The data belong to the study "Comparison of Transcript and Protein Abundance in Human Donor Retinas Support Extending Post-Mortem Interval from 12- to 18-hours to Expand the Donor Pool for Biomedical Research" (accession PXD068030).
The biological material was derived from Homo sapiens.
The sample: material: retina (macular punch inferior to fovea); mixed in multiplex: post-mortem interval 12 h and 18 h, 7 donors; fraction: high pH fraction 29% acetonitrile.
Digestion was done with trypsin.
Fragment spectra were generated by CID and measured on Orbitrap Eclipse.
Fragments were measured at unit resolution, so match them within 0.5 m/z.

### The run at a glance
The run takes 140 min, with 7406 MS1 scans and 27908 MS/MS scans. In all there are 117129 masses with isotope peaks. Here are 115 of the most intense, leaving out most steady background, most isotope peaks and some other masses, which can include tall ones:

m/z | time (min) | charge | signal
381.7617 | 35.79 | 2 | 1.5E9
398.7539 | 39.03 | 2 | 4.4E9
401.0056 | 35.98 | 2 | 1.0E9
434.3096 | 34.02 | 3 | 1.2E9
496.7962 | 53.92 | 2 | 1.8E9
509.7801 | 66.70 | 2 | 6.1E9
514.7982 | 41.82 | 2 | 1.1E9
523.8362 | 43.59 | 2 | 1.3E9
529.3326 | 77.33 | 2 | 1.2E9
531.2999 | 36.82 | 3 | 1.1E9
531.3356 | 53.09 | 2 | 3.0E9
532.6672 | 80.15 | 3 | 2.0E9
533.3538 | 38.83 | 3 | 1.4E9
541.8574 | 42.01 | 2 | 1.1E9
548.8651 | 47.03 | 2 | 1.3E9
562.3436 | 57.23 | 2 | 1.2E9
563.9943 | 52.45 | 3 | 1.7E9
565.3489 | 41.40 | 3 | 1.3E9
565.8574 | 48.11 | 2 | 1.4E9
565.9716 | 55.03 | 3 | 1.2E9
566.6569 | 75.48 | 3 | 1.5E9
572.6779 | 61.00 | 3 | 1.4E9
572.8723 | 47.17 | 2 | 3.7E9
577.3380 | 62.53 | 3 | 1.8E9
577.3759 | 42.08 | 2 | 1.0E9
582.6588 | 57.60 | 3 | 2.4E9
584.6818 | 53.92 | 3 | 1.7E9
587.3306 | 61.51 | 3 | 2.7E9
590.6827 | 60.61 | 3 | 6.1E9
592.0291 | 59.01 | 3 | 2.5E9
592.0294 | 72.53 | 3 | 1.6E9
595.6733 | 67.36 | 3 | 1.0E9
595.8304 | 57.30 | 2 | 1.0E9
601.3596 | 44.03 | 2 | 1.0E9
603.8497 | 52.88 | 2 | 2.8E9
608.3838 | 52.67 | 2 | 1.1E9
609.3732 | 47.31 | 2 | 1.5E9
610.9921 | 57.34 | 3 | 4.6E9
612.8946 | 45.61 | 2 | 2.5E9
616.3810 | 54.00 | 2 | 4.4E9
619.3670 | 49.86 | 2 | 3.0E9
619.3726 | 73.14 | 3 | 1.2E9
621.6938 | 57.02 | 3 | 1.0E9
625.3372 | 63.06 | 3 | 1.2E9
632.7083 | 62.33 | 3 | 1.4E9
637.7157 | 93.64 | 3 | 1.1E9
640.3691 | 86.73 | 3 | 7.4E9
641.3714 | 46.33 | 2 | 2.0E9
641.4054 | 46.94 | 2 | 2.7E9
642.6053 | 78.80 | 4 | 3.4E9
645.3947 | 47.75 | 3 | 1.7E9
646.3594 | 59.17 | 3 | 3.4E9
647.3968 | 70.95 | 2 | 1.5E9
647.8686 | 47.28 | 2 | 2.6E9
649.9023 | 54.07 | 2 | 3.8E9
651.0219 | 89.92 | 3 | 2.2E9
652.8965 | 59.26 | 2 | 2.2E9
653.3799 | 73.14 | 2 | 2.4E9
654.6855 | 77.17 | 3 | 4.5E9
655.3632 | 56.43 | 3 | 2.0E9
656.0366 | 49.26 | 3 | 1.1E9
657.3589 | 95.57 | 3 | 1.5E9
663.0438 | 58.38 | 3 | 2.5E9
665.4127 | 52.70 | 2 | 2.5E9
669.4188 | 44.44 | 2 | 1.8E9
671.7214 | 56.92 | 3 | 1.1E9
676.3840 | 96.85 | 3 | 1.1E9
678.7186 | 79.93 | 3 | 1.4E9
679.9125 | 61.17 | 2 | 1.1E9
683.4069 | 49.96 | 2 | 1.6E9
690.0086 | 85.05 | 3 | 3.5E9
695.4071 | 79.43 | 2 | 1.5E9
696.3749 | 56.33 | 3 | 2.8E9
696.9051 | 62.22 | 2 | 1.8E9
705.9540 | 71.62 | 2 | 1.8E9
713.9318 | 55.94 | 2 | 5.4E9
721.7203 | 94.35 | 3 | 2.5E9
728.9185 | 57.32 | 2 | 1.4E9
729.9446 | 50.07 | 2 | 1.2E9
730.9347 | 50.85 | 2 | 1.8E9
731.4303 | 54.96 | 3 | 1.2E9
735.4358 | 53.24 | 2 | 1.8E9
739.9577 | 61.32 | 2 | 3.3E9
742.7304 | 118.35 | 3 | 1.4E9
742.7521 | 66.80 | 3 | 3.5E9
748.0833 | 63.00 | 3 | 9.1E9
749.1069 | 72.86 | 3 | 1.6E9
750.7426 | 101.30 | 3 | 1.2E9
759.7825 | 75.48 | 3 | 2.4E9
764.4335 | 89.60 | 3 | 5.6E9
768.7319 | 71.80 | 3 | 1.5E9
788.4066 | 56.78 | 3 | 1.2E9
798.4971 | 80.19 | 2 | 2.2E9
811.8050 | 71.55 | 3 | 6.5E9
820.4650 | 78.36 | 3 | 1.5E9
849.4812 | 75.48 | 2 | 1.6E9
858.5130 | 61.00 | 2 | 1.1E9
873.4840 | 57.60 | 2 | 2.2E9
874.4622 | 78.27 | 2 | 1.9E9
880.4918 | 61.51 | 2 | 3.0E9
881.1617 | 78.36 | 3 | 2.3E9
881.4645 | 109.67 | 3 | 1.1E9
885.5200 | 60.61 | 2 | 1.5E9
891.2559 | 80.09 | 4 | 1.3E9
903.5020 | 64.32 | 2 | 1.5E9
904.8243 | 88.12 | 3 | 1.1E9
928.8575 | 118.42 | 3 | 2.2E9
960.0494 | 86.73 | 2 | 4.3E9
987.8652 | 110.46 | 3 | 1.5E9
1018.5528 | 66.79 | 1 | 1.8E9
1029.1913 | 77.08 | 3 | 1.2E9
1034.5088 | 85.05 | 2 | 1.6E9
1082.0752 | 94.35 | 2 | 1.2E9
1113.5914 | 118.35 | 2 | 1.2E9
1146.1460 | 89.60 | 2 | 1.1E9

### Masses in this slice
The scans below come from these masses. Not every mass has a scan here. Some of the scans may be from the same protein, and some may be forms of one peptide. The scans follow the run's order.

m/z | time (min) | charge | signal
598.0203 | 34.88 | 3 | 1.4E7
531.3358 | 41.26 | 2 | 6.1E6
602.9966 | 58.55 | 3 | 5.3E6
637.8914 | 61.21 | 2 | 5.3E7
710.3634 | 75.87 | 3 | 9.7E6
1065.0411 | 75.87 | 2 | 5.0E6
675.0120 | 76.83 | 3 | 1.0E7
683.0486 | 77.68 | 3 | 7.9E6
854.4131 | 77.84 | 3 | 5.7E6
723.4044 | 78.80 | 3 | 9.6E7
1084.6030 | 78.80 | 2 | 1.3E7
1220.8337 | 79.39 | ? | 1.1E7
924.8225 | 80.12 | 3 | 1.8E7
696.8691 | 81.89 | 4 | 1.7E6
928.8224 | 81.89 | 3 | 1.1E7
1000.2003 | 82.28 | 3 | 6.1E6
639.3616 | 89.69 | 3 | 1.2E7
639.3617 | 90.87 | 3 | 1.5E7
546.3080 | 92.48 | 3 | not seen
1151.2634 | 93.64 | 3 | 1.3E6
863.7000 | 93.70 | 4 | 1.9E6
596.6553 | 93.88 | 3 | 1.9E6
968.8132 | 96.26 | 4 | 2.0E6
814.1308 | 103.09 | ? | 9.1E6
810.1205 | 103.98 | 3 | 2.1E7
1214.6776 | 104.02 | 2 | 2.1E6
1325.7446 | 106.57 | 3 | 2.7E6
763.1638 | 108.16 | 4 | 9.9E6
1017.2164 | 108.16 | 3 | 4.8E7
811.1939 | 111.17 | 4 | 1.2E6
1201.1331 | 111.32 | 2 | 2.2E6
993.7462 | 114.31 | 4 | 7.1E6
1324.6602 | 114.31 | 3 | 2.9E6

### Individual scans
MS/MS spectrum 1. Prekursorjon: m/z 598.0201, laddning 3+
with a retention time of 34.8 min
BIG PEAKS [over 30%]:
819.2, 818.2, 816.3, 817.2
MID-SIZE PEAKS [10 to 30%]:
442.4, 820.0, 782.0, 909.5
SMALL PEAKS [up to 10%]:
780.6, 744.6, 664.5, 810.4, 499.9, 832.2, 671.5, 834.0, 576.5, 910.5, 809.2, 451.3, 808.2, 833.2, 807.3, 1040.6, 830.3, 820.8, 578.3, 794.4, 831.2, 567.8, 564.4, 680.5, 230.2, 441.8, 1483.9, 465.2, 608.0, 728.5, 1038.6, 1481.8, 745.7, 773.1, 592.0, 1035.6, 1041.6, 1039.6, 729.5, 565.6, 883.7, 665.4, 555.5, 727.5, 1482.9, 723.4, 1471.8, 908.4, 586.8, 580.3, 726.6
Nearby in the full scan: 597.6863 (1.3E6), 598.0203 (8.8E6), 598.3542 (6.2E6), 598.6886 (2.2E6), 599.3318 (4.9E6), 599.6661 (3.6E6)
Top candidate: [TMTpro]-C[Carbamidomethyl]LSEDK[TMTpro]K[TMTpro] [0.90]
Source protein: Cofilin-1 (CFL1, P23528)
Peak assignments: 442.4: y2(2+) | 451.3: y1 | 499.9: y3(2+) | 564.4: y4(2+) | 578.3: b2 | 664.5: y6(2+) | 671.5: b6(2+) | 794.4: b4 | 909.5: b5 | 910.5: b5 13C

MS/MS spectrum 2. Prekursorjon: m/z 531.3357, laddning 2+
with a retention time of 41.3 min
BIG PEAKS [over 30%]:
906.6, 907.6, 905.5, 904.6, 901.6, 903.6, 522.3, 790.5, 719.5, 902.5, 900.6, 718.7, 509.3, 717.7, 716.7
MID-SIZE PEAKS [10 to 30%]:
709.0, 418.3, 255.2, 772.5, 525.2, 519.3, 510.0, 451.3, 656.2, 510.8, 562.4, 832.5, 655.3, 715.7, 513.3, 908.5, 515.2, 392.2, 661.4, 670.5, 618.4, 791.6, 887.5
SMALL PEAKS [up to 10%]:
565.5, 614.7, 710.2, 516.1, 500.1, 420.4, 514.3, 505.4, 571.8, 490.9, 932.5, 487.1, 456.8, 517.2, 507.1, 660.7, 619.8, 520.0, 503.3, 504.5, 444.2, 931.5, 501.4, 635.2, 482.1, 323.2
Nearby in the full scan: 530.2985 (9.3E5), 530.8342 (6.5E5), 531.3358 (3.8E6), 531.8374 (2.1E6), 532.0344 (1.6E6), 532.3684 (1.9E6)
Top candidate: [TMTpro]-SLLTAPR [0.85] or something else [0.15]
Source protein: Contactin-associated protein 1 (CNTNAP1, P78357) (or a close relative)
Peak assignments: 255.2: y2-NH3 | 392.2: b1 | 444.2: y4 | 487.1: b2-H2O | 505.4: b2 | 522.3: precursor-H2O(2+) | 618.4: b3 | 670.5: y6 | 719.5: b4 | 772.5: b5-H2O | 790.5: b5 | 791.6: b5 13C | 887.5: b6

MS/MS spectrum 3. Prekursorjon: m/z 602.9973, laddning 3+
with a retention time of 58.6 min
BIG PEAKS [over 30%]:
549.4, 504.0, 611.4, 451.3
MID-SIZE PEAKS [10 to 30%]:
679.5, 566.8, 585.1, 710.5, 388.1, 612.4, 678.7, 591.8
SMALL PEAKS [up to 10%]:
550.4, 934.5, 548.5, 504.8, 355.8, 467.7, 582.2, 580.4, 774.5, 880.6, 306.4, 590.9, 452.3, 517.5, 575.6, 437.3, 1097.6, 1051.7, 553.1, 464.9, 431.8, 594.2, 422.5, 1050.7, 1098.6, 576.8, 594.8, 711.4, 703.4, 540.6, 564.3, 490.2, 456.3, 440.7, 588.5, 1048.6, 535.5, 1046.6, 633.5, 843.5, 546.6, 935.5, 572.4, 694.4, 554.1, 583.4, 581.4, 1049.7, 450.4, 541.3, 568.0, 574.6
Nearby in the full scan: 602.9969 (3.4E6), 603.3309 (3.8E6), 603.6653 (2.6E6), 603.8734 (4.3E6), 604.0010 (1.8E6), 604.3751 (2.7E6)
Top candidate: [TMTpro]-AVEVAC[Carbamidomethyl]YVC[Carbamidomethyl]K[TMTpro] [0.99]
Source protein: Dual specificity mitogen-activated protein kinase kinase 4 (MAP2K4, P45985)
Peak assignments: 355.8: y3(2+) | 388.1: b5(2+) | 451.3: y1 | 452.3: y1 13C | 467.7: b6(2+) | 517.5: y5(2+) | 549.4: b7(2+) | 611.4: y2 | 612.4: y2 13C | 678.7: b9(2+) | 703.4: b4 | 710.5: y3 | 711.4: y3 13C | 774.5: b5 | 934.5: b6 | 935.5: b6 13C | 1097.6: b7 | 1098.6: b7 13C

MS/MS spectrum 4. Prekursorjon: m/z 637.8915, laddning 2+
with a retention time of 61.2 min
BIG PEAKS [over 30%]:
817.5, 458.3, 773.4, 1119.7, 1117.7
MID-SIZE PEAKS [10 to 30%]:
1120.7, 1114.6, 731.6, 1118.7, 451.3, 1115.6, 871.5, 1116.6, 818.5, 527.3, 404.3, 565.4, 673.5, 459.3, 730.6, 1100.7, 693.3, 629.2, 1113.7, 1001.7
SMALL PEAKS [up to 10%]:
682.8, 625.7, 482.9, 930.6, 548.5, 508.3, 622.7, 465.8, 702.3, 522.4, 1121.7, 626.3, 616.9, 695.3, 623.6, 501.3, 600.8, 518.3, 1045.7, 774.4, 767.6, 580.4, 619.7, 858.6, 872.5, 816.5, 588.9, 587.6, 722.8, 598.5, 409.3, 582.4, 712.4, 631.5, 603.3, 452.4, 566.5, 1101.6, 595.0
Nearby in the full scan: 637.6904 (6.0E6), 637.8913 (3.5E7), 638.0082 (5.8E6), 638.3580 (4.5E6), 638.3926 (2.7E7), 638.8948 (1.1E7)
Top candidate: [TMTpro]-VNIADLAVR [0.99]
Source protein: Contactin-associated protein 1 (CNTNAP1, P78357)
Peak assignments: 404.3: b1 | 458.3: y4 | 459.3: y4 13C | 501.3: b2-NH3 | 518.3: b2 | 626.3: y6-H2O | 629.2: precursor-H2O(2+) | 631.5: b3 | 817.5: b5 | 818.5: b5 13C | 871.5: y8 | 872.5: y8 13C | 930.6: b6 | 1001.7: b7 | 1100.7: b8 | 1101.6: b8 13C

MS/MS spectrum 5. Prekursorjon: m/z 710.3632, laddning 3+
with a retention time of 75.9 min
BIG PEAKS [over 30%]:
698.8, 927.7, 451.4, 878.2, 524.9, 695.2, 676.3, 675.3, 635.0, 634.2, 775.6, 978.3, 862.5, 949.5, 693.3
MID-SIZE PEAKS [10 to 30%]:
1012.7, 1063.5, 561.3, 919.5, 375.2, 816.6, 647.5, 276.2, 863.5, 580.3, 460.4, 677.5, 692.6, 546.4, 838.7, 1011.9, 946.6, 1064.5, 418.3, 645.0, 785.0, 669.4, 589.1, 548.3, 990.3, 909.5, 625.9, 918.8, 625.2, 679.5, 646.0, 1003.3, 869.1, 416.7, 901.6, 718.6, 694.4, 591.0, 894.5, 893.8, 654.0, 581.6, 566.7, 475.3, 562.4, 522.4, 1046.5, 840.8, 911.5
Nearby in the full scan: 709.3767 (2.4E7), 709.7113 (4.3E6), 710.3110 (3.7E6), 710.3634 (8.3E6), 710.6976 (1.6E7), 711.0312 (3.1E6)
Top candidate: [TMTpro]-AVATQGSFNSWDWVTR [0.99]
Source protein: Contactin-associated protein 1 (CNTNAP1, P78357)
Peak assignments: 276.2: y2 | 375.2: y3 | 475.3: b2 or y7(2+) | 524.9: b8-H2O(2+) | 546.4: b3 | 561.3: y4 | 591.0: b9(2+) | 634.2: b10(2+) | 647.5: b4 | 676.3: y5 | 775.6: b5 | 785.0: b12(2+) | 862.5: y6 | 863.5: y6 13C | 878.2: b13(2+) | 901.6: b7-H2O | 919.5: b7 | 927.7: b14(2+) | 949.5: y7 | 978.3: b15(2+) | 1046.5: y8-NH3 | 1063.5: y8 | 1064.5: y8 13C

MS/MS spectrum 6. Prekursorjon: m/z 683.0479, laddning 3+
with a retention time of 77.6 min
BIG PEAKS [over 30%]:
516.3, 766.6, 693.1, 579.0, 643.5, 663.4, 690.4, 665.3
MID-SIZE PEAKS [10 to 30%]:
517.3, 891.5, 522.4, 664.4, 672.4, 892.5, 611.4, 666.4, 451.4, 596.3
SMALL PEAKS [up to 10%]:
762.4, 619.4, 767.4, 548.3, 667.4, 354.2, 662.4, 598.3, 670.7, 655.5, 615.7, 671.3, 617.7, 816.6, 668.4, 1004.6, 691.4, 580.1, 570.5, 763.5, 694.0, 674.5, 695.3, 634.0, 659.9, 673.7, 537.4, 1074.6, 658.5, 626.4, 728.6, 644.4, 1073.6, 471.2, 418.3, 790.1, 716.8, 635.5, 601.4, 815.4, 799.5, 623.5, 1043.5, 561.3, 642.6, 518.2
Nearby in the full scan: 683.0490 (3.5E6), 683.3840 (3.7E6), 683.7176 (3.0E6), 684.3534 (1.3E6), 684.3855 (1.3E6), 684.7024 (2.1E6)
Top candidate: [TMTpro]-INSAPQQIEVFPPFR [0.99]
Source protein: Nuclear pore membrane glycoprotein 210 (NUP210, Q8TEM1)
Peak assignments: 418.3: b1 | 516.3: y4 | 517.3: y4 13C | 522.4: b7(2+) | 579.0: b8(2+) | 601.4: b3-H2O | 619.4: b3 | 643.5: b9(2+) | 662.4: a4 | 663.4: y5 | 664.4: y5 13C | 672.4: b4-H2O | 690.4: b4 | 691.4: b4 13C | 693.1: b10(2+) | 762.4: y6 | 766.6: b11(2+) | 891.5: y7 | 892.5: y7 13C | 1004.6: y8 | 1043.5: b7

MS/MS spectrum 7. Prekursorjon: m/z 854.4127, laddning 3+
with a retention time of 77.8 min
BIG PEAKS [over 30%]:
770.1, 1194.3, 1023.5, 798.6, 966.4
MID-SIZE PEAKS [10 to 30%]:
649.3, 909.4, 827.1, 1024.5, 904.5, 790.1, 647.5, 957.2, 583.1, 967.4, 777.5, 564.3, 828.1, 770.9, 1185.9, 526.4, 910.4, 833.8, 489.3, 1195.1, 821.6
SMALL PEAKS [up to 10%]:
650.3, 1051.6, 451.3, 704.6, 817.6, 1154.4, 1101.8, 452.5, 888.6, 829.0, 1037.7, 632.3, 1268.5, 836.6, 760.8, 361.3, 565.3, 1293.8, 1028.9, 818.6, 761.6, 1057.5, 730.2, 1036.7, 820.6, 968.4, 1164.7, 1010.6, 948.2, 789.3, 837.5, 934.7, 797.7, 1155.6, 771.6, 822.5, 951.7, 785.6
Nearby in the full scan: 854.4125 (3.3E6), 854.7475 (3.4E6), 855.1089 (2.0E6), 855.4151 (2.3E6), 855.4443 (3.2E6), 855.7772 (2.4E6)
Top candidate: [TMTpro]-TSAPSGVFLENMGGPYC[Carbamidomethyl]QWR [0.99]
Source protein: Contactin-associated protein 1 (CNTNAP1, P78357)
Peak assignments: 361.3: y2 | 489.3: y3 | 526.4: b8(2+) | 564.3: b3 | 565.3: b3 13C | 583.1: b9(2+) | 632.3: y4-NH3 | 647.5: b10(2+) | 649.3: y4 | 650.3: y4 13C | 704.6: b11(2+) | 770.1: b12(2+) | 798.6: b13(2+) | 827.1: b14(2+) | 904.5: b7 | 909.4: y6 | 910.4: y6 13C | 957.2: b16(2+) | 966.4: y7 | 967.4: y7 13C | 1023.5: y8 | 1024.5: y8 13C | 1051.6: b8 | 1154.4: y9 | 1164.7: b9 | 1194.3: b19(2+) | 1268.5: y10 | 1293.8: b10

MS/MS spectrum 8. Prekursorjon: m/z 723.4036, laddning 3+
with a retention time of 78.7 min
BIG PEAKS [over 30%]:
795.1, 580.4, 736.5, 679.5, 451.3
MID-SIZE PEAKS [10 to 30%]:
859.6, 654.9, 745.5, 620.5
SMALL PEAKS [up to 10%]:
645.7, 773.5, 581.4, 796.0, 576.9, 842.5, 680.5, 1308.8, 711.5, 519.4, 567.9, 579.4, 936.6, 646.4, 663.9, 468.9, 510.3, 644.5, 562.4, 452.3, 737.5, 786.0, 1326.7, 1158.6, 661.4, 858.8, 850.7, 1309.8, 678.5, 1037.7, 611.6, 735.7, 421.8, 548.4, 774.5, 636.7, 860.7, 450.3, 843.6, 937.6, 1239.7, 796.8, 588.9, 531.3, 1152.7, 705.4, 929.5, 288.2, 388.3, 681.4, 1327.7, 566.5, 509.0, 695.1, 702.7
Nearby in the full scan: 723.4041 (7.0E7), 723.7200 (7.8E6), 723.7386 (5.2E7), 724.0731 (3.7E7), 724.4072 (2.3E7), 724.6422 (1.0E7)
Top candidate: [TMTpro]-LLLEYTDSSYVEK[TMTpro] [0.99]
Source protein: Glutathione S-transferase Mu 5 (GSTM5, P46439)
Peak assignments: 421.8: y4(2+) | 451.3: y1 | 452.3: y1 13C | 510.3: b6-H2O(2+) | 519.4: b6(2+) | 562.4: y2-H2O | 567.9: b7-H2O(2+) | 576.9: b7(2+) | 580.4: y2 | 581.4: y2 13C | 611.6: b8-H2O(2+) | 620.5: b8(2+) | 644.5: b3 | 654.9: b9-H2O(2+) | 661.4: y3-H2O | 663.9: b9(2+) | 679.5: y3 | 680.5: y3 13C | 736.5: b10-H2O(2+) | 745.5: b10(2+) | 773.5: b4 | 774.5: b4 13C | 786.0: b11-H2O(2+) | 795.1: b11(2+) | 842.5: y4 | 843.6: y4 13C | 859.6: b12(2+) | 936.6: b5 | 937.6: b5 13C | 1037.7: b6 | 1152.7: b7 | 1239.7: b8 | 1308.8: b9-H2O | 1309.8: b9-H2O 13C | 1326.7: b9 | 1327.7: b9 13C

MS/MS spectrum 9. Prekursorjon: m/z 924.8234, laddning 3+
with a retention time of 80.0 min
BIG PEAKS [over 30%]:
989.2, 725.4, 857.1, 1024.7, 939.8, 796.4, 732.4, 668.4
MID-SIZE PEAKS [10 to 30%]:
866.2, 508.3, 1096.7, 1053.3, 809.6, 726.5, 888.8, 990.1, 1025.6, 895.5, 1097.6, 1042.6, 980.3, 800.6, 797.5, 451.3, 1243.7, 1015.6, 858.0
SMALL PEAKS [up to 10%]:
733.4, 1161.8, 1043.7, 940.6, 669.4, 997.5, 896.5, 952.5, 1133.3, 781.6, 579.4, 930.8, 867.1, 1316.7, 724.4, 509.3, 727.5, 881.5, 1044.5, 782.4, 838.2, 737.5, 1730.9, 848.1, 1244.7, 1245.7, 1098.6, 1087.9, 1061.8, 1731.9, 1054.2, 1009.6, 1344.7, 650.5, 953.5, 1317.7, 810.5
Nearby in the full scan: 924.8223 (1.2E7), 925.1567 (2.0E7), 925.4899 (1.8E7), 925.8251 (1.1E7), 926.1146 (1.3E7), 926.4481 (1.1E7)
Top candidate: [TMTpro]-PGGSEPPAVFTGDTLFVAGC[Carbamidomethyl]GK[TMTpro] [0.99]
Source protein: Hydroxyacylglutathione hydrolase, mitochondrial (HAGH, Q16775)
Peak assignments: 451.3: y1 | 508.3: y2 | 509.3: y2 13C | 650.5: y3-H2O | 668.4: y3 | 669.4: y3 13C | 725.4: y4 | 726.5: y4 13C | 732.4: b5 | 733.4: b5 13C | 796.4: y5 | 797.5: y5 13C | 800.6: b14-H2O(2+) | 809.6: b14(2+) | 857.1: b15-H2O(2+) | 866.2: b15(2+) | 888.8: y14(2+) | 895.5: y6 | 896.5: y6 13C | 939.8: b16(2+) | 980.3: b17-H2O(2+) | 989.2: b17(2+) | 997.5: b8 | 1015.6: b18-H2O(2+) | 1024.7: b18(2+) | 1042.6: y7 | 1043.7: y7 13C | 1053.3: b19(2+) | 1096.7: b9 | 1097.6: b9 13C | 1161.8: b21(2+) | 1243.7: b10 | 1244.7: b10 13C | 1344.7: b11 | 1730.9: b15 | 1731.9: b15 13C

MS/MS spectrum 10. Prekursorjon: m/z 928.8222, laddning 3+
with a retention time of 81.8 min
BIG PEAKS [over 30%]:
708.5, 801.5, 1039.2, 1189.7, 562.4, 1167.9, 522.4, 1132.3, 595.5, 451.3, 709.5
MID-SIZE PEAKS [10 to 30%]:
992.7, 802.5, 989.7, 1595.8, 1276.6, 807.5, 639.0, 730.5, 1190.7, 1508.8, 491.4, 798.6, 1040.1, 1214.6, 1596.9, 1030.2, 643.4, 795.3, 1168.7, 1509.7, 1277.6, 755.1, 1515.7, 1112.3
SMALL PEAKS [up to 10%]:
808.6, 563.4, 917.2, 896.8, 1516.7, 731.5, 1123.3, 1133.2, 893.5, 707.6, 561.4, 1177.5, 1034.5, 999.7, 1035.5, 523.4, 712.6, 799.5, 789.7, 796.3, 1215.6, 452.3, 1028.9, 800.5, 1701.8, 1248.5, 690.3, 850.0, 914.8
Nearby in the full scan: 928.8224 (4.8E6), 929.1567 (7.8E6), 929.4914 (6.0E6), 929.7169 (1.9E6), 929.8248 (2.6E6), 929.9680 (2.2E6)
Top candidate: [TMTpro]-SVAPAAPTSC[Carbamidomethyl]DFSPGDLVWAK[TMTpro] [0.99]
Source protein: DNA mismatch repair protein Msh6 (MSH6, P52701)
Peak assignments: 451.3: y1 | 452.3: y1 13C | 491.4: b2 | 522.4: y2 | 523.4: y2 13C | 562.4: b3 | 563.4: b3 13C | 595.5: y8(2+) | 639.0: y9(2+) | 708.5: y3 | 709.5: y3 13C | 730.5: b5 | 731.5: b5 13C | 755.1: b12(2+) | 798.6: b13(2+) | 801.5: b6 | 802.5: b6 13C | 807.5: y4 | 808.6: y4 13C | 850.0: y12(2+) | 893.5: y13(2+) | 989.7: b17(2+) | 992.7: y15(2+) | 999.7: b8 | 1030.2: b18-H2O(2+) | 1039.2: b18(2+) | 1112.3: y18(2+) | 1132.3: b19(2+) | 1167.9: b20(2+) | 1189.7: y8 | 1190.7: y8 13C | 1276.6: y9 | 1277.6: y9 13C | 1508.8: b12 | 1509.7: b12 13C | 1595.8: b13 | 1596.9: b13 13C

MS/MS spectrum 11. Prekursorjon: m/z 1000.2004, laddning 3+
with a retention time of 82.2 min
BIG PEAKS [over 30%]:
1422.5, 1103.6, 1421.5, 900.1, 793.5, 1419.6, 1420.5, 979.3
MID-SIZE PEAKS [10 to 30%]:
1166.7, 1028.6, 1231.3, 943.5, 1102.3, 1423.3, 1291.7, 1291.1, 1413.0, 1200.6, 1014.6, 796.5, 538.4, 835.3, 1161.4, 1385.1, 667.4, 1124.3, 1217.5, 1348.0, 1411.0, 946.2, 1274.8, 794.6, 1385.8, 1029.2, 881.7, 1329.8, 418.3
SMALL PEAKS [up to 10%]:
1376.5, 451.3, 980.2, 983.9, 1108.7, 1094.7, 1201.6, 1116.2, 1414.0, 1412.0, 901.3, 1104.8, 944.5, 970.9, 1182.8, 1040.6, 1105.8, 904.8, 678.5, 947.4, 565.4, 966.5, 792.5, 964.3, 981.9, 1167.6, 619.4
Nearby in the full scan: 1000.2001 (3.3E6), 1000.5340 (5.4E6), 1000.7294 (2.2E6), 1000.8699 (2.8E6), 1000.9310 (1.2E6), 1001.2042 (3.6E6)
Top candidate: [TMTpro]-LFLDGEEEK[TMTpro]EWAFEESK[TMTpro] [0.99]
Source protein: L-aminoadipate-semialdehyde dehydrogenase-phosphopantetheinyl transferase (AASDHPPT, Q9NRN7)
Peak assignments: 418.3: b1 | 451.3: y1 | 538.4: y2 | 565.4: b2 | 619.4: b8(2+) | 667.4: y3 | 678.5: b3 | 793.5: b4 | 794.6: b4 13C | 796.5: y4 | 881.7: y9(2+) | 900.1: b10(2+) | 943.5: y5 | 944.5: y5 13C | 946.2: y10(2+) | 1014.6: y6 | 1028.6: b12(2+) | 1094.7: y13-H2O(2+) | 1102.3: b13(2+) | 1103.6: y13(2+) | 1108.7: b7 | 1161.4: y14(2+) | 1166.7: b14(2+) | 1200.6: y7 | 1201.6: y7 13C | 1217.5: y15(2+) | 1231.3: b15(2+) | 1274.8: b16(2+) | 1291.1: y16(2+) | 1329.8: y8

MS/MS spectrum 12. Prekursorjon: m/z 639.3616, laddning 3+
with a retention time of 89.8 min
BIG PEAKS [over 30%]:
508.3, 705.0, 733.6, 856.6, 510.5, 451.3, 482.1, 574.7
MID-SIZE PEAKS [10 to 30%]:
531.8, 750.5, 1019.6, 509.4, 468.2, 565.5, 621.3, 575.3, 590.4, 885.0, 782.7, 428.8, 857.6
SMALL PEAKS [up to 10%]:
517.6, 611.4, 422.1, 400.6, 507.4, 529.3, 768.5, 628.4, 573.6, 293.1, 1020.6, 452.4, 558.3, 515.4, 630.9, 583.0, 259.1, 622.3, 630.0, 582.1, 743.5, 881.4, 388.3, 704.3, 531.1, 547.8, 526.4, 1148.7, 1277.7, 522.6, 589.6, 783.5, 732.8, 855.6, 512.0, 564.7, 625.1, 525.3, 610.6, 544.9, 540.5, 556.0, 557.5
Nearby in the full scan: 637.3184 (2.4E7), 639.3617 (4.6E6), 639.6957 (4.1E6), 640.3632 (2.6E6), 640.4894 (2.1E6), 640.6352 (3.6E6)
Top candidate: [TMTpro]-PIIDLYEEMGK[TMTpro] [0.99]
Source protein: UMP-CMP kinase (CMPK1, P30085)
Peak assignments: 428.8: b5(2+) | 451.3: y1 | 452.4: y1 13C | 508.3: y2 | 509.4: y2 13C | 510.5: b6(2+) | 515.4: b2 | 574.7: b7(2+) | 621.3: y3-H2O | 628.4: b3 | 705.0: b9(2+) | 733.6: b10(2+) | 743.5: b4 | 750.5: y4-H2O | 768.5: y4 | 856.6: b5 | 857.6: b5 13C | 1019.6: b6 | 1020.6: b6 13C | 1148.7: b7 | 1277.7: b8

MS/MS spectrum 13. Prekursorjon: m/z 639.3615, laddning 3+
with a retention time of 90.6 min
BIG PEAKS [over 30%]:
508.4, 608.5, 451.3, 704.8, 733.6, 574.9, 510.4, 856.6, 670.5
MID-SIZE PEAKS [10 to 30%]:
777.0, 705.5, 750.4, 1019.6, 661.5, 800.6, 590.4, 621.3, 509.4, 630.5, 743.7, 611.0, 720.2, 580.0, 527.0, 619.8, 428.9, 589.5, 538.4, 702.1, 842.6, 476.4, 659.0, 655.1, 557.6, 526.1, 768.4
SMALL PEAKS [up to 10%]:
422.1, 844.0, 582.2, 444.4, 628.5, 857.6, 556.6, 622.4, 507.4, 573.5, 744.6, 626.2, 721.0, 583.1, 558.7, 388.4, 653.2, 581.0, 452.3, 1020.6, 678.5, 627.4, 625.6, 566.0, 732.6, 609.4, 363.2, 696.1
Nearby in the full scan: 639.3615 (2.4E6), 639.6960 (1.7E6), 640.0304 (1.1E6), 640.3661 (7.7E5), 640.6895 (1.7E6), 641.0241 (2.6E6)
Same precursor as scan 12. Recurring here: that scan's b6, b6(2+), b7(2+), b9(2+), b10(2+), y1, y2 and y4.
Top candidate: [TMTpro]-PIIDLYEEMGK[TMTpro] [0.99]
Source protein: UMP-CMP kinase (CMPK1, P30085)
Peak assignments: 428.9: b5(2+) | 451.3: y1 | 452.3: y1 13C | 508.4: y2 | 509.4: y2 13C | 510.4: b6(2+) | 566.0: b7-H2O(2+) | 574.9: b7(2+) | 628.5: b3 | 630.5: b8-H2O(2+) | 704.8: b9(2+) | 733.6: b10(2+) | 750.4: y4-H2O | 768.4: y4 | 856.6: b5 | 857.6: b5 13C | 1019.6: b6 | 1020.6: b6 13C

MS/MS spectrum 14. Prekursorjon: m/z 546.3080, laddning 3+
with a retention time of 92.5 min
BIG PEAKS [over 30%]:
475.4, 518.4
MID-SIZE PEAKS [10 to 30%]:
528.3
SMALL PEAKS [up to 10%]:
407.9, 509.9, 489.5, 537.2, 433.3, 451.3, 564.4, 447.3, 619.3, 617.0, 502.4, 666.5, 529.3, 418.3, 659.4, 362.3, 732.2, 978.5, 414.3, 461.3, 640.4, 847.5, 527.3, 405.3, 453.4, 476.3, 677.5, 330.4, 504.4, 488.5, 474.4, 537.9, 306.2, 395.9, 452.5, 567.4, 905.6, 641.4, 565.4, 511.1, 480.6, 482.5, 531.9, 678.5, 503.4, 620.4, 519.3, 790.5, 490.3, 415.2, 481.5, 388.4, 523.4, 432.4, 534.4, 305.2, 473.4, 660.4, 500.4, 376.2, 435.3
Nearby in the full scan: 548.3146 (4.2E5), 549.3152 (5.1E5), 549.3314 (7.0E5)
Top candidate: [TMTpro]-QLLMDLDVVMR [0.99]
Source protein: Dual specificity mitogen-activated protein kinase kinase 4 (MAP2K4, P45985)
Peak assignments: 306.2: y2 | 433.3: b1 | 453.4: b5(2+) | 489.5: y8(2+) | 504.4: y4 | 509.9: b6(2+) | 518.4: a2 | 528.3: b2-H2O | 537.2: y9-H2O(2+) | 567.4: b7(2+) | 617.0: b8(2+) | 619.3: y5 | 620.4: y5 13C | 659.4: b3 | 660.4: b3 13C | 666.5: b9(2+) | 847.5: y7 | 905.6: b5 | 978.5: y8

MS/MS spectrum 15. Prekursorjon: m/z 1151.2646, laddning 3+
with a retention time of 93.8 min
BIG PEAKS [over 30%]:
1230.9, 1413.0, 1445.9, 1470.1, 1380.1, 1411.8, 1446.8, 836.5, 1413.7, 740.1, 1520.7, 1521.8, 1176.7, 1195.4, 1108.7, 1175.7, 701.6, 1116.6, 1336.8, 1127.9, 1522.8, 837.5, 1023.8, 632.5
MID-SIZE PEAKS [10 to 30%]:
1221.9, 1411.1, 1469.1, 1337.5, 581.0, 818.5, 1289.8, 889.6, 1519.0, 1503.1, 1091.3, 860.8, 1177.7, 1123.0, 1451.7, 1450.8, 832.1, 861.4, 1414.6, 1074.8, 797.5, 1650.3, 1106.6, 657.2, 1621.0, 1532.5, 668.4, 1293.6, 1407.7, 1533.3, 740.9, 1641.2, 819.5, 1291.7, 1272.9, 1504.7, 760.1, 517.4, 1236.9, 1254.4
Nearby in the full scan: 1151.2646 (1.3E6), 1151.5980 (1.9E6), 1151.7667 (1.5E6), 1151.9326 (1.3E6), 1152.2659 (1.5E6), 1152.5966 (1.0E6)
Top candidate: [TMTpro]-LVN[Deamidated]SVAGC[Carbamidomethyl]ADDALAGLVAC[Carbamidomethyl]NPNLQLLQGHR [0.85] or something else [0.15]
Source protein: Triokinase/FMN cyclase (TKFC, Q3LXA3)
Peak assignments: 517.4: b2 | 632.5: b3 | 818.5: b5 | 836.5: y23(3+) | 860.8: b15(2+) | 889.6: b6 | 1106.6: b8 | 1175.7: y10 | 1289.8: y11 | 1407.7: b11 | 1411.1: y27(2+) | 1413.0: b25-H2O(2+) | 1450.8: a12 | 1520.7: y13 | 1521.8: y13 13C

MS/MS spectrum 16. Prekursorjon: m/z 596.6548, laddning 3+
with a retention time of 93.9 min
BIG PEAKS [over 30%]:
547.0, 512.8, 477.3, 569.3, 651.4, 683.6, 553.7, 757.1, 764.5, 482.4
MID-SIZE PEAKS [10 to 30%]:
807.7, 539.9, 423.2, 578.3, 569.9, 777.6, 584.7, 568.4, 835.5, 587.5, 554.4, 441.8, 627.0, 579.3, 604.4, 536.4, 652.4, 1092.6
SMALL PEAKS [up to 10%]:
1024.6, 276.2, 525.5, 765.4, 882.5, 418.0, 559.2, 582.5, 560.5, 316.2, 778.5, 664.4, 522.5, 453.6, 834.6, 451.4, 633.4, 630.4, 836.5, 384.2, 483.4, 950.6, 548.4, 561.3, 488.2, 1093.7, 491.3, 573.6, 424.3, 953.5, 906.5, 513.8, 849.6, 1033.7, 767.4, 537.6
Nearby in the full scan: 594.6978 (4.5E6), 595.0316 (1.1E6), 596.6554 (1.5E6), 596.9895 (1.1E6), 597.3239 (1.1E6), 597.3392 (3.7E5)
Top candidate: [TMTpro]-GEIYDAAIDLFTR [0.99]
Source protein: Phosphatidylinositol 4,5-bisphosphate 3-kinase catalytic subunit alpha isoform (PIK3CA, P42336)
Peak assignments: 276.2: y2 | 423.2: y3 | 424.3: y3 13C | 441.8: b5(2+) | 477.3: b6(2+) | 491.3: b2 | 512.8: b7(2+) | 536.4: y4 | 537.6: y4 13C | 569.3: b8(2+) | 604.4: b3 | 627.0: b9(2+) | 633.4: y5-H2O | 651.4: y5 | 652.4: y5 13C | 683.6: b10(2+) | 757.1: b11(2+) | 764.5: y6 | 765.4: y6 13C | 767.4: b4 | 807.7: b12(2+) | 835.5: y7 | 836.5: y7 13C | 882.5: b5 | 906.5: y8 | 953.5: b6 | 1024.6: b7

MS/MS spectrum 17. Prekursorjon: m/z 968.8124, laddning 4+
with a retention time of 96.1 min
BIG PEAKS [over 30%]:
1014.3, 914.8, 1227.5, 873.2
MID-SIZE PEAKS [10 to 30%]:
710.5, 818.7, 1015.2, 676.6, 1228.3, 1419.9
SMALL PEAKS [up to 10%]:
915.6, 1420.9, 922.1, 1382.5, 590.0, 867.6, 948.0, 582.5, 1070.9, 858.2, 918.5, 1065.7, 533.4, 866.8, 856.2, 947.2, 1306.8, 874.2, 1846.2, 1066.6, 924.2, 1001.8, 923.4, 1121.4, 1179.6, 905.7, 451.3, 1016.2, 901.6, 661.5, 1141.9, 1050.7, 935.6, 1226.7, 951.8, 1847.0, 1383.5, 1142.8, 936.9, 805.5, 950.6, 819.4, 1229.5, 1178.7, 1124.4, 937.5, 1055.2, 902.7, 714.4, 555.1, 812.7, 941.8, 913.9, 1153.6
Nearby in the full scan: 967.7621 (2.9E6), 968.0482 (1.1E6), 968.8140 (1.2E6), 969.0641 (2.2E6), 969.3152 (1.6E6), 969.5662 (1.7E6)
Top candidate: [TMTpro]-EEELLFLQLPDTLPGQPPTQDIK[TMTpro]PIK[TMTpro] [0.99]
Source protein: DNA-directed RNA polymerase III subunit RPC4 (POLR3D, P05423)
Peak assignments: 451.3: y1 | 676.6: y13(3+) | 710.5: b9(2+) | 805.5: b4 | 818.7: y17(3+) | 873.2: y10(2+) | 914.8: b13-H2O(2+) | 918.5: b5 | 1014.3: y13(2+) | 1065.7: b6 | 1066.6: b6 13C | 1070.9: y14(2+) | 1121.4: y15(2+) | 1227.5: y17(2+) | 1306.8: b8 | 1419.9: b9 | 1420.9: b9 13C | 1846.2: b13 | 1847.0: b13 13C

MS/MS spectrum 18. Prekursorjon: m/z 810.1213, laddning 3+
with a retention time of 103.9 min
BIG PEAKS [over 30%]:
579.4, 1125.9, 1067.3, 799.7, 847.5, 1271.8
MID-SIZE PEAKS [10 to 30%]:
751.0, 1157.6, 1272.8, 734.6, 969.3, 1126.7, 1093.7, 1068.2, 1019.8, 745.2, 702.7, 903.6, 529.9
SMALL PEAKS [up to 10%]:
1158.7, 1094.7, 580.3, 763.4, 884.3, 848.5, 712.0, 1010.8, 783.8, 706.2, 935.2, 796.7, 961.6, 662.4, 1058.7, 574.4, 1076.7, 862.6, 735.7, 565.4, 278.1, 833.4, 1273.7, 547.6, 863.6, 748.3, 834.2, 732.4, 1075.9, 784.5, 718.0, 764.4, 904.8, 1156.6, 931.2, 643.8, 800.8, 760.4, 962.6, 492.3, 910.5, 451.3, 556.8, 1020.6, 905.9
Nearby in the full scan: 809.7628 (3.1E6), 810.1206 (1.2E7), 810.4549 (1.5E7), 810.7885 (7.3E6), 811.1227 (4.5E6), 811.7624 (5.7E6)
Top candidate: [TMTpro]-VAVSADPNVPNVVVTGLTLVC[Carbamidomethyl] [0.99]
Source protein: Rho GDP-dissociation inhibitor 1 (ARHGDIA, P52565)
Peak assignments: 278.1: y2 | 492.3: y4 | 529.9: b8(2+) | 574.4: b3 | 579.4: b9(2+) | 662.4: y6 | 732.4: b5 | 734.6: b12(2+) | 763.4: y7 | 764.4: y7 13C | 847.5: b6 | 848.5: b6 13C | 862.6: y8 | 884.3: b15(2+) | 903.6: b16-H2O(2+) | 961.6: y9 | 962.6: y9 13C | 969.3: b17(2+) | 1019.8: b18(2+) | 1058.7: b8 | 1067.3: b19-H2O(2+) | 1125.9: b20(2+) | 1157.6: b9 | 1158.7: b9 13C | 1271.8: y12 | 1272.8: y12 13C

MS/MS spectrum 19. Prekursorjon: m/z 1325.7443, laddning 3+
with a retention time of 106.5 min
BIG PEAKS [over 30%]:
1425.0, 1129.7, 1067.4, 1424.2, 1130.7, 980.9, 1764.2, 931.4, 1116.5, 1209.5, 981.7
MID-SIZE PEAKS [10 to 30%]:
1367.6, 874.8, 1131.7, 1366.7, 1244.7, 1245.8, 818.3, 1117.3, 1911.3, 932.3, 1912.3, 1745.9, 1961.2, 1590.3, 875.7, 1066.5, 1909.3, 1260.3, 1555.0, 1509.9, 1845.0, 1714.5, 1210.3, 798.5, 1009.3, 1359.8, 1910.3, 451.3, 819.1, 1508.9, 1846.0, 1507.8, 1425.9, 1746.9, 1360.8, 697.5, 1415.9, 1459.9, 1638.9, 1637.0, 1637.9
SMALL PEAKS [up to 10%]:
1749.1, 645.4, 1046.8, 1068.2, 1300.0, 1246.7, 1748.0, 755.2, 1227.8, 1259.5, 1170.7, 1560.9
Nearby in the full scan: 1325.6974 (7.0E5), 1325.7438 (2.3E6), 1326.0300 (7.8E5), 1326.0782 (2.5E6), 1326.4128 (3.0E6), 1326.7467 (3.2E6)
Top candidate: [TMTpro]-NIILEEGK[TMTpro]EILVGDVGQTVDDPYATFVK[TMTpro] [0.99]
Source protein: Cofilin-1 (CFL1, P23528)
Peak assignments: 451.3: y1 | 645.4: b3 | 697.5: y3 | 798.5: y4 | 818.3: b9(2+) | 874.8: b10(2+) | 931.4: b11(2+) | 980.9: b12(2+) | 1009.3: b13(2+) | 1066.5: b14(2+) | 1116.5: b15(2+) | 1129.7: y7 | 1130.7: y7 13C | 1244.7: y8 | 1245.8: y8 13C | 1259.5: b18(2+) | 1300.0: b19-H2O(2+) | 1359.8: y9 | 1360.8: y9 13C | 1366.7: b20(2+) | 1424.2: b21(2+)

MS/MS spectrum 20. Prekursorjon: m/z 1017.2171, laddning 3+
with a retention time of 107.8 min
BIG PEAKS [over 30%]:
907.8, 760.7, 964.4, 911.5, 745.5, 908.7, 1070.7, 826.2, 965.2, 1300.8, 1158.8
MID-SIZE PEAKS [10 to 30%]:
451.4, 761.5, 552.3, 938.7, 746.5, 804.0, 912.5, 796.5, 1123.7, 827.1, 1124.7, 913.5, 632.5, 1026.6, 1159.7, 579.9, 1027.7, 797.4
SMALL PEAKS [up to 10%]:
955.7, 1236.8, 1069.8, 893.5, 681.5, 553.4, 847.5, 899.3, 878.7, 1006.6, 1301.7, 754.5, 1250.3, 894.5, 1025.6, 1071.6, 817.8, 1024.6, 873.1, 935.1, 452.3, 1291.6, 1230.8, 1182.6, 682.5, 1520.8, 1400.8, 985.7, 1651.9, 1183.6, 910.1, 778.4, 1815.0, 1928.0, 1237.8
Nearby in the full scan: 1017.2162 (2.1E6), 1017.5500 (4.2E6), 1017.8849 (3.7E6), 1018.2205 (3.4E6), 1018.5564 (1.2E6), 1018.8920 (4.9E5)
Top candidate: [TMTpro]-VEVLPALTDNYMYLVIDDETK[TMTpro] [0.99]
Source protein: Hydroxyacylglutathione hydrolase, mitochondrial (HAGH, Q16775)
Peak assignments: 451.4: y1 | 452.3: y1 13C | 552.3: y2 | 553.4: y2 13C | 632.5: b3 | 681.5: y3 | 745.5: b4 | 746.5: b4 13C | 760.7: b11(2+) | 778.4: y4-H2O | 796.5: y4 | 797.4: y4 13C | 826.2: b12(2+) | 847.5: y11(2+) | 893.5: y5-H2O | 907.8: b13(2+) | 911.5: y5 | 912.5: y5 13C | 964.4: b14(2+) | 1006.6: y6-H2O | 1024.6: y6 | 1026.6: b7 | 1123.7: y7 | 1124.7: y7 13C | 1236.8: y8 | 1237.8: y8 13C

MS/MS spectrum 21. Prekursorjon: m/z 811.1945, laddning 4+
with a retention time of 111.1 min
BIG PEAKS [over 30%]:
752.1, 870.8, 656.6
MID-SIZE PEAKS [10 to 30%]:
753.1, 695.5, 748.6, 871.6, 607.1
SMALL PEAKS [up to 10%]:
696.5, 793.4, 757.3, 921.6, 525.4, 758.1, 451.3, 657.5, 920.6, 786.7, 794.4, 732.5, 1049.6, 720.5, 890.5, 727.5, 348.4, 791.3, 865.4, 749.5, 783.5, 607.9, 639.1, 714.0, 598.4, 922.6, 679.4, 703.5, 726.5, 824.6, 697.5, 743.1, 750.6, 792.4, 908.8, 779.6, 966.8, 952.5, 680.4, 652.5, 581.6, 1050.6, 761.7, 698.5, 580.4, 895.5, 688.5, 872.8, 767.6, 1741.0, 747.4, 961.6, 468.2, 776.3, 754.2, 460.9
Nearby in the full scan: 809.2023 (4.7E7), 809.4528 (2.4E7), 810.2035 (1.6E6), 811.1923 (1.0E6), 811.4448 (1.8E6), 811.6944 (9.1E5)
Top candidate: [TMTpro]-SSASLAVEYVDSLLPENPLQEPFK[TMTpro] [0.99]
Source protein: Methylsterol monooxygenase 1 (MSMO1, Q15800)
Peak assignments: 348.4: y3(2+) | 580.4: y2-H2O | 598.4: y2 | 607.1: b9(2+) | 656.6: b10(2+) | 695.5: y3 | 696.5: y3 13C | 703.5: y9(2+) | 732.5: b5-H2O | 748.6: b12-H2O(2+) | 752.1: y10(2+) | 824.6: y4 | 870.8: b14(2+) | 908.8: y13(2+) | 920.6: b7 | 952.5: y5 | 1049.6: b8 | 1050.6: b8 13C

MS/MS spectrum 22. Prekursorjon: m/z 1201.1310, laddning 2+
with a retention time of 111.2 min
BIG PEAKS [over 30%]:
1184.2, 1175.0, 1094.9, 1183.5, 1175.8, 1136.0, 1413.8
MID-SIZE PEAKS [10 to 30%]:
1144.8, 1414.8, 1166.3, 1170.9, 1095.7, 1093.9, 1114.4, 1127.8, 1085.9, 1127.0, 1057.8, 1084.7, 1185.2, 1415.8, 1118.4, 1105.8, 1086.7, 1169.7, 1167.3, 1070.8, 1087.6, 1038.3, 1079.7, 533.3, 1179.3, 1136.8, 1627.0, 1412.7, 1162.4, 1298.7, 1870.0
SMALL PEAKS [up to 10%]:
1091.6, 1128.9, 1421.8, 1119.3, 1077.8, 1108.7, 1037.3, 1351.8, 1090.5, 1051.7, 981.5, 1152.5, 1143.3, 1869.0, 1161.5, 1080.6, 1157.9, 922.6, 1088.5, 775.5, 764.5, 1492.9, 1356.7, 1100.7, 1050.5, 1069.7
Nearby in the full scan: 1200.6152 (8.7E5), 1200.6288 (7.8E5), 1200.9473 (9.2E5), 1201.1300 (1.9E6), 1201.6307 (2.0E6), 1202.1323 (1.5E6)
Top candidate: none found

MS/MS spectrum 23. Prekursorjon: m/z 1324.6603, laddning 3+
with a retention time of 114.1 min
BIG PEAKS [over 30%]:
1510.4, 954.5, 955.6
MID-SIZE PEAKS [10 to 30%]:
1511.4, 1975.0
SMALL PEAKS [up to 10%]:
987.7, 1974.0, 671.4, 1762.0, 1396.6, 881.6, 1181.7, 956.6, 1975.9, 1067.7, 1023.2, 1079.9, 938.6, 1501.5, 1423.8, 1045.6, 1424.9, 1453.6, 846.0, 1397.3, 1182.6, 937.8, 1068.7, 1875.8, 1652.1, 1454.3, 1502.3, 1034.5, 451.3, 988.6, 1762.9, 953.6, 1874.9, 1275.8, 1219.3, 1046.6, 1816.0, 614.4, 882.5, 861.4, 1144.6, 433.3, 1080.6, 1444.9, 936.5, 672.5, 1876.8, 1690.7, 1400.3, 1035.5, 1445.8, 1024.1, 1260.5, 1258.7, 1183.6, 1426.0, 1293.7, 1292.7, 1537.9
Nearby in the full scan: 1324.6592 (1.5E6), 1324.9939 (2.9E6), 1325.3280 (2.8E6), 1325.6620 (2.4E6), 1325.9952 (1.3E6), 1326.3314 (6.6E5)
Top candidate: [TMTpro]-QPNC[Carbamidomethyl]DDPETEEAALVAIDYINQNLPWGYK[TMTpro] [0.99]
Source protein: Alpha-2-HS-glycoprotein (AHSG, P02765)
Peak assignments: 451.3: y1 | 614.4: y2 | 671.4: y3 | 672.5: y3 13C | 954.5: y5 | 955.6: y5 13C | 987.7: b15(2+) | 1023.2: b16(2+) | 1034.5: b6 | 1035.5: b6 13C | 1067.7: y6 | 1068.7: y6 13C | 1181.7: y7 | 1182.6: y7 13C | 1423.8: y9 | 1424.9: y9 13C | 1690.7: b12 | 1874.9: b14 | 1875.8: b14 13C | 1974.0: b15 | 1975.0: b15 13C

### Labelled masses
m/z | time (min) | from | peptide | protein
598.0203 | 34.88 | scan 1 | [TMTpro]-C[Carbamidomethyl]LSEDK[TMTpro]K[TMTpro] | CFL1
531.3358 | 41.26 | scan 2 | [TMTpro]-SLLTAPR | CNTNAP1 (or a close relative)
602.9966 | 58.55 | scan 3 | [TMTpro]-AVEVAC[Carbamidomethyl]YVC[Carbamidomethyl]K[TMTpro] | MAP2K4
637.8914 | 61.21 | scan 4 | [TMTpro]-VNIADLAVR | CNTNAP1
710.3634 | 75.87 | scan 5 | [TMTpro]-AVATQGSFNSWDWVTR | CNTNAP1
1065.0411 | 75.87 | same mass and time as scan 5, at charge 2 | [TMTpro]-AVATQGSFNSWDWVTR | CNTNAP1
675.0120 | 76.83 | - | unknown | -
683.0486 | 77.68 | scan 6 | [TMTpro]-INSAPQQIEVFPPFR | NUP210
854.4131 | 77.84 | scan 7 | [TMTpro]-TSAPSGVFLENMGGPYC[Carbamidomethyl]QWR | CNTNAP1
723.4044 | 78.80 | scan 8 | [TMTpro]-LLLEYTDSSYVEK[TMTpro] | GSTM5
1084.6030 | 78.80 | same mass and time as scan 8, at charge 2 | [TMTpro]-LLLEYTDSSYVEK[TMTpro] | GSTM5
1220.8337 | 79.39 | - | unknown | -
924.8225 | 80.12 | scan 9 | [TMTpro]-PGGSEPPAVFTGDTLFVAGC[Carbamidomethyl]GK[TMTpro] | HAGH
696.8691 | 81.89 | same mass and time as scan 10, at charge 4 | [TMTpro]-SVAPAAPTSC[Carbamidomethyl]DFSPGDLVWAK[TMTpro] | MSH6
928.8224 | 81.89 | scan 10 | [TMTpro]-SVAPAAPTSC[Carbamidomethyl]DFSPGDLVWAK[TMTpro] | MSH6
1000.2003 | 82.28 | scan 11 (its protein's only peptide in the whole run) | [TMTpro]-LFLDGEEEK[TMTpro]EWAFEESK[TMTpro] | AASDHPPT (rests on one peptide)
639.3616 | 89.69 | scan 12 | [TMTpro]-PIIDLYEEMGK[TMTpro] | CMPK1
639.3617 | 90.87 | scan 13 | [TMTpro]-PIIDLYEEMGK[TMTpro] | CMPK1
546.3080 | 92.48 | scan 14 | [TMTpro]-QLLMDLDVVMR | MAP2K4
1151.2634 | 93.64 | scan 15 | [TMTpro]-LVN[Deamidated]SVAGC[Carbamidomethyl]ADDALAGLVAC[Carbamidomethyl]NPNLQLLQGHR | TKFC
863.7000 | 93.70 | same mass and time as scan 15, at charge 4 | [TMTpro]-LVN[Deamidated]SVAGC[Carbamidomethyl]ADDALAGLVAC[Carbamidomethyl]NPNLQLLQGHR | TKFC
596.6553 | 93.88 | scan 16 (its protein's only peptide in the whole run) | [TMTpro]-GEIYDAAIDLFTR | PIK3CA (rests on one peptide)
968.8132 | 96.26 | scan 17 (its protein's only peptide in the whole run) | [TMTpro]-EEELLFLQLPDTLPGQPPTQDIK[TMTpro]PIK[TMTpro] | POLR3D (rests on one peptide)
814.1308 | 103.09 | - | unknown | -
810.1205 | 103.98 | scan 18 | [TMTpro]-VAVSADPNVPNVVVTGLTLVC[Carbamidomethyl] | ARHGDIA
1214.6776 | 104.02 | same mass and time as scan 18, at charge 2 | [TMTpro]-VAVSADPNVPNVVVTGLTLVC[Carbamidomethyl] | ARHGDIA
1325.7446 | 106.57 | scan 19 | [TMTpro]-NIILEEGK[TMTpro]EILVGDVGQTVDDPYATFVK[TMTpro] | CFL1
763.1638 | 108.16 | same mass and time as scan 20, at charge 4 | [TMTpro]-VEVLPALTDNYMYLVIDDETK[TMTpro] | HAGH
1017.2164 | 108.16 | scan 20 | [TMTpro]-VEVLPALTDNYMYLVIDDETK[TMTpro] | HAGH
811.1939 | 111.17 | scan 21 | [TMTpro]-SSASLAVEYVDSLLPENPLQEPFK[TMTpro] | MSMO1
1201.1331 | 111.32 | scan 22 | unknown | -
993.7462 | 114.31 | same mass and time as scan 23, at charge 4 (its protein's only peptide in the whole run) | [TMTpro]-QPNC[Carbamidomethyl]DDPETEEAALVAIDYINQNLPWGYK[TMTpro] | AHSG (rests on one peptide)
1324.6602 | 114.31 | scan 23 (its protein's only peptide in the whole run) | [TMTpro]-QPNC[Carbamidomethyl]DDPETEEAALVAIDYINQNLPWGYK[TMTpro] | AHSG (rests on one peptide)

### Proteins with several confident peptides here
- Scans 1 and 19: 2 peptides of Cofilin-1 (CFL1, P23528). These scans cover residues 39-73 of its 166 residues.
- Scans 2, 4, 5 and 7: 4 peptides of Contactin-associated protein 1 (CNTNAP1, P78357). These scans cover residues 45-51, 84-99, 332-340 and 815-834 of its 1384 residues. 1 of the peptides could also come from a close relative.
- Scans 3 and 14: 2 peptides of Dual specificity mitogen-activated protein kinase kinase 4 (MAP2K4, P45985). These scans cover residues 144-154 and 374-383 of its 399 residues.
- Scans 9 and 20: 2 peptides of Hydroxyacylglutathione hydrolase, mitochondrial (HAGH, Q16775). These scans cover residues 51-71 and 170-191 of its 308 residues.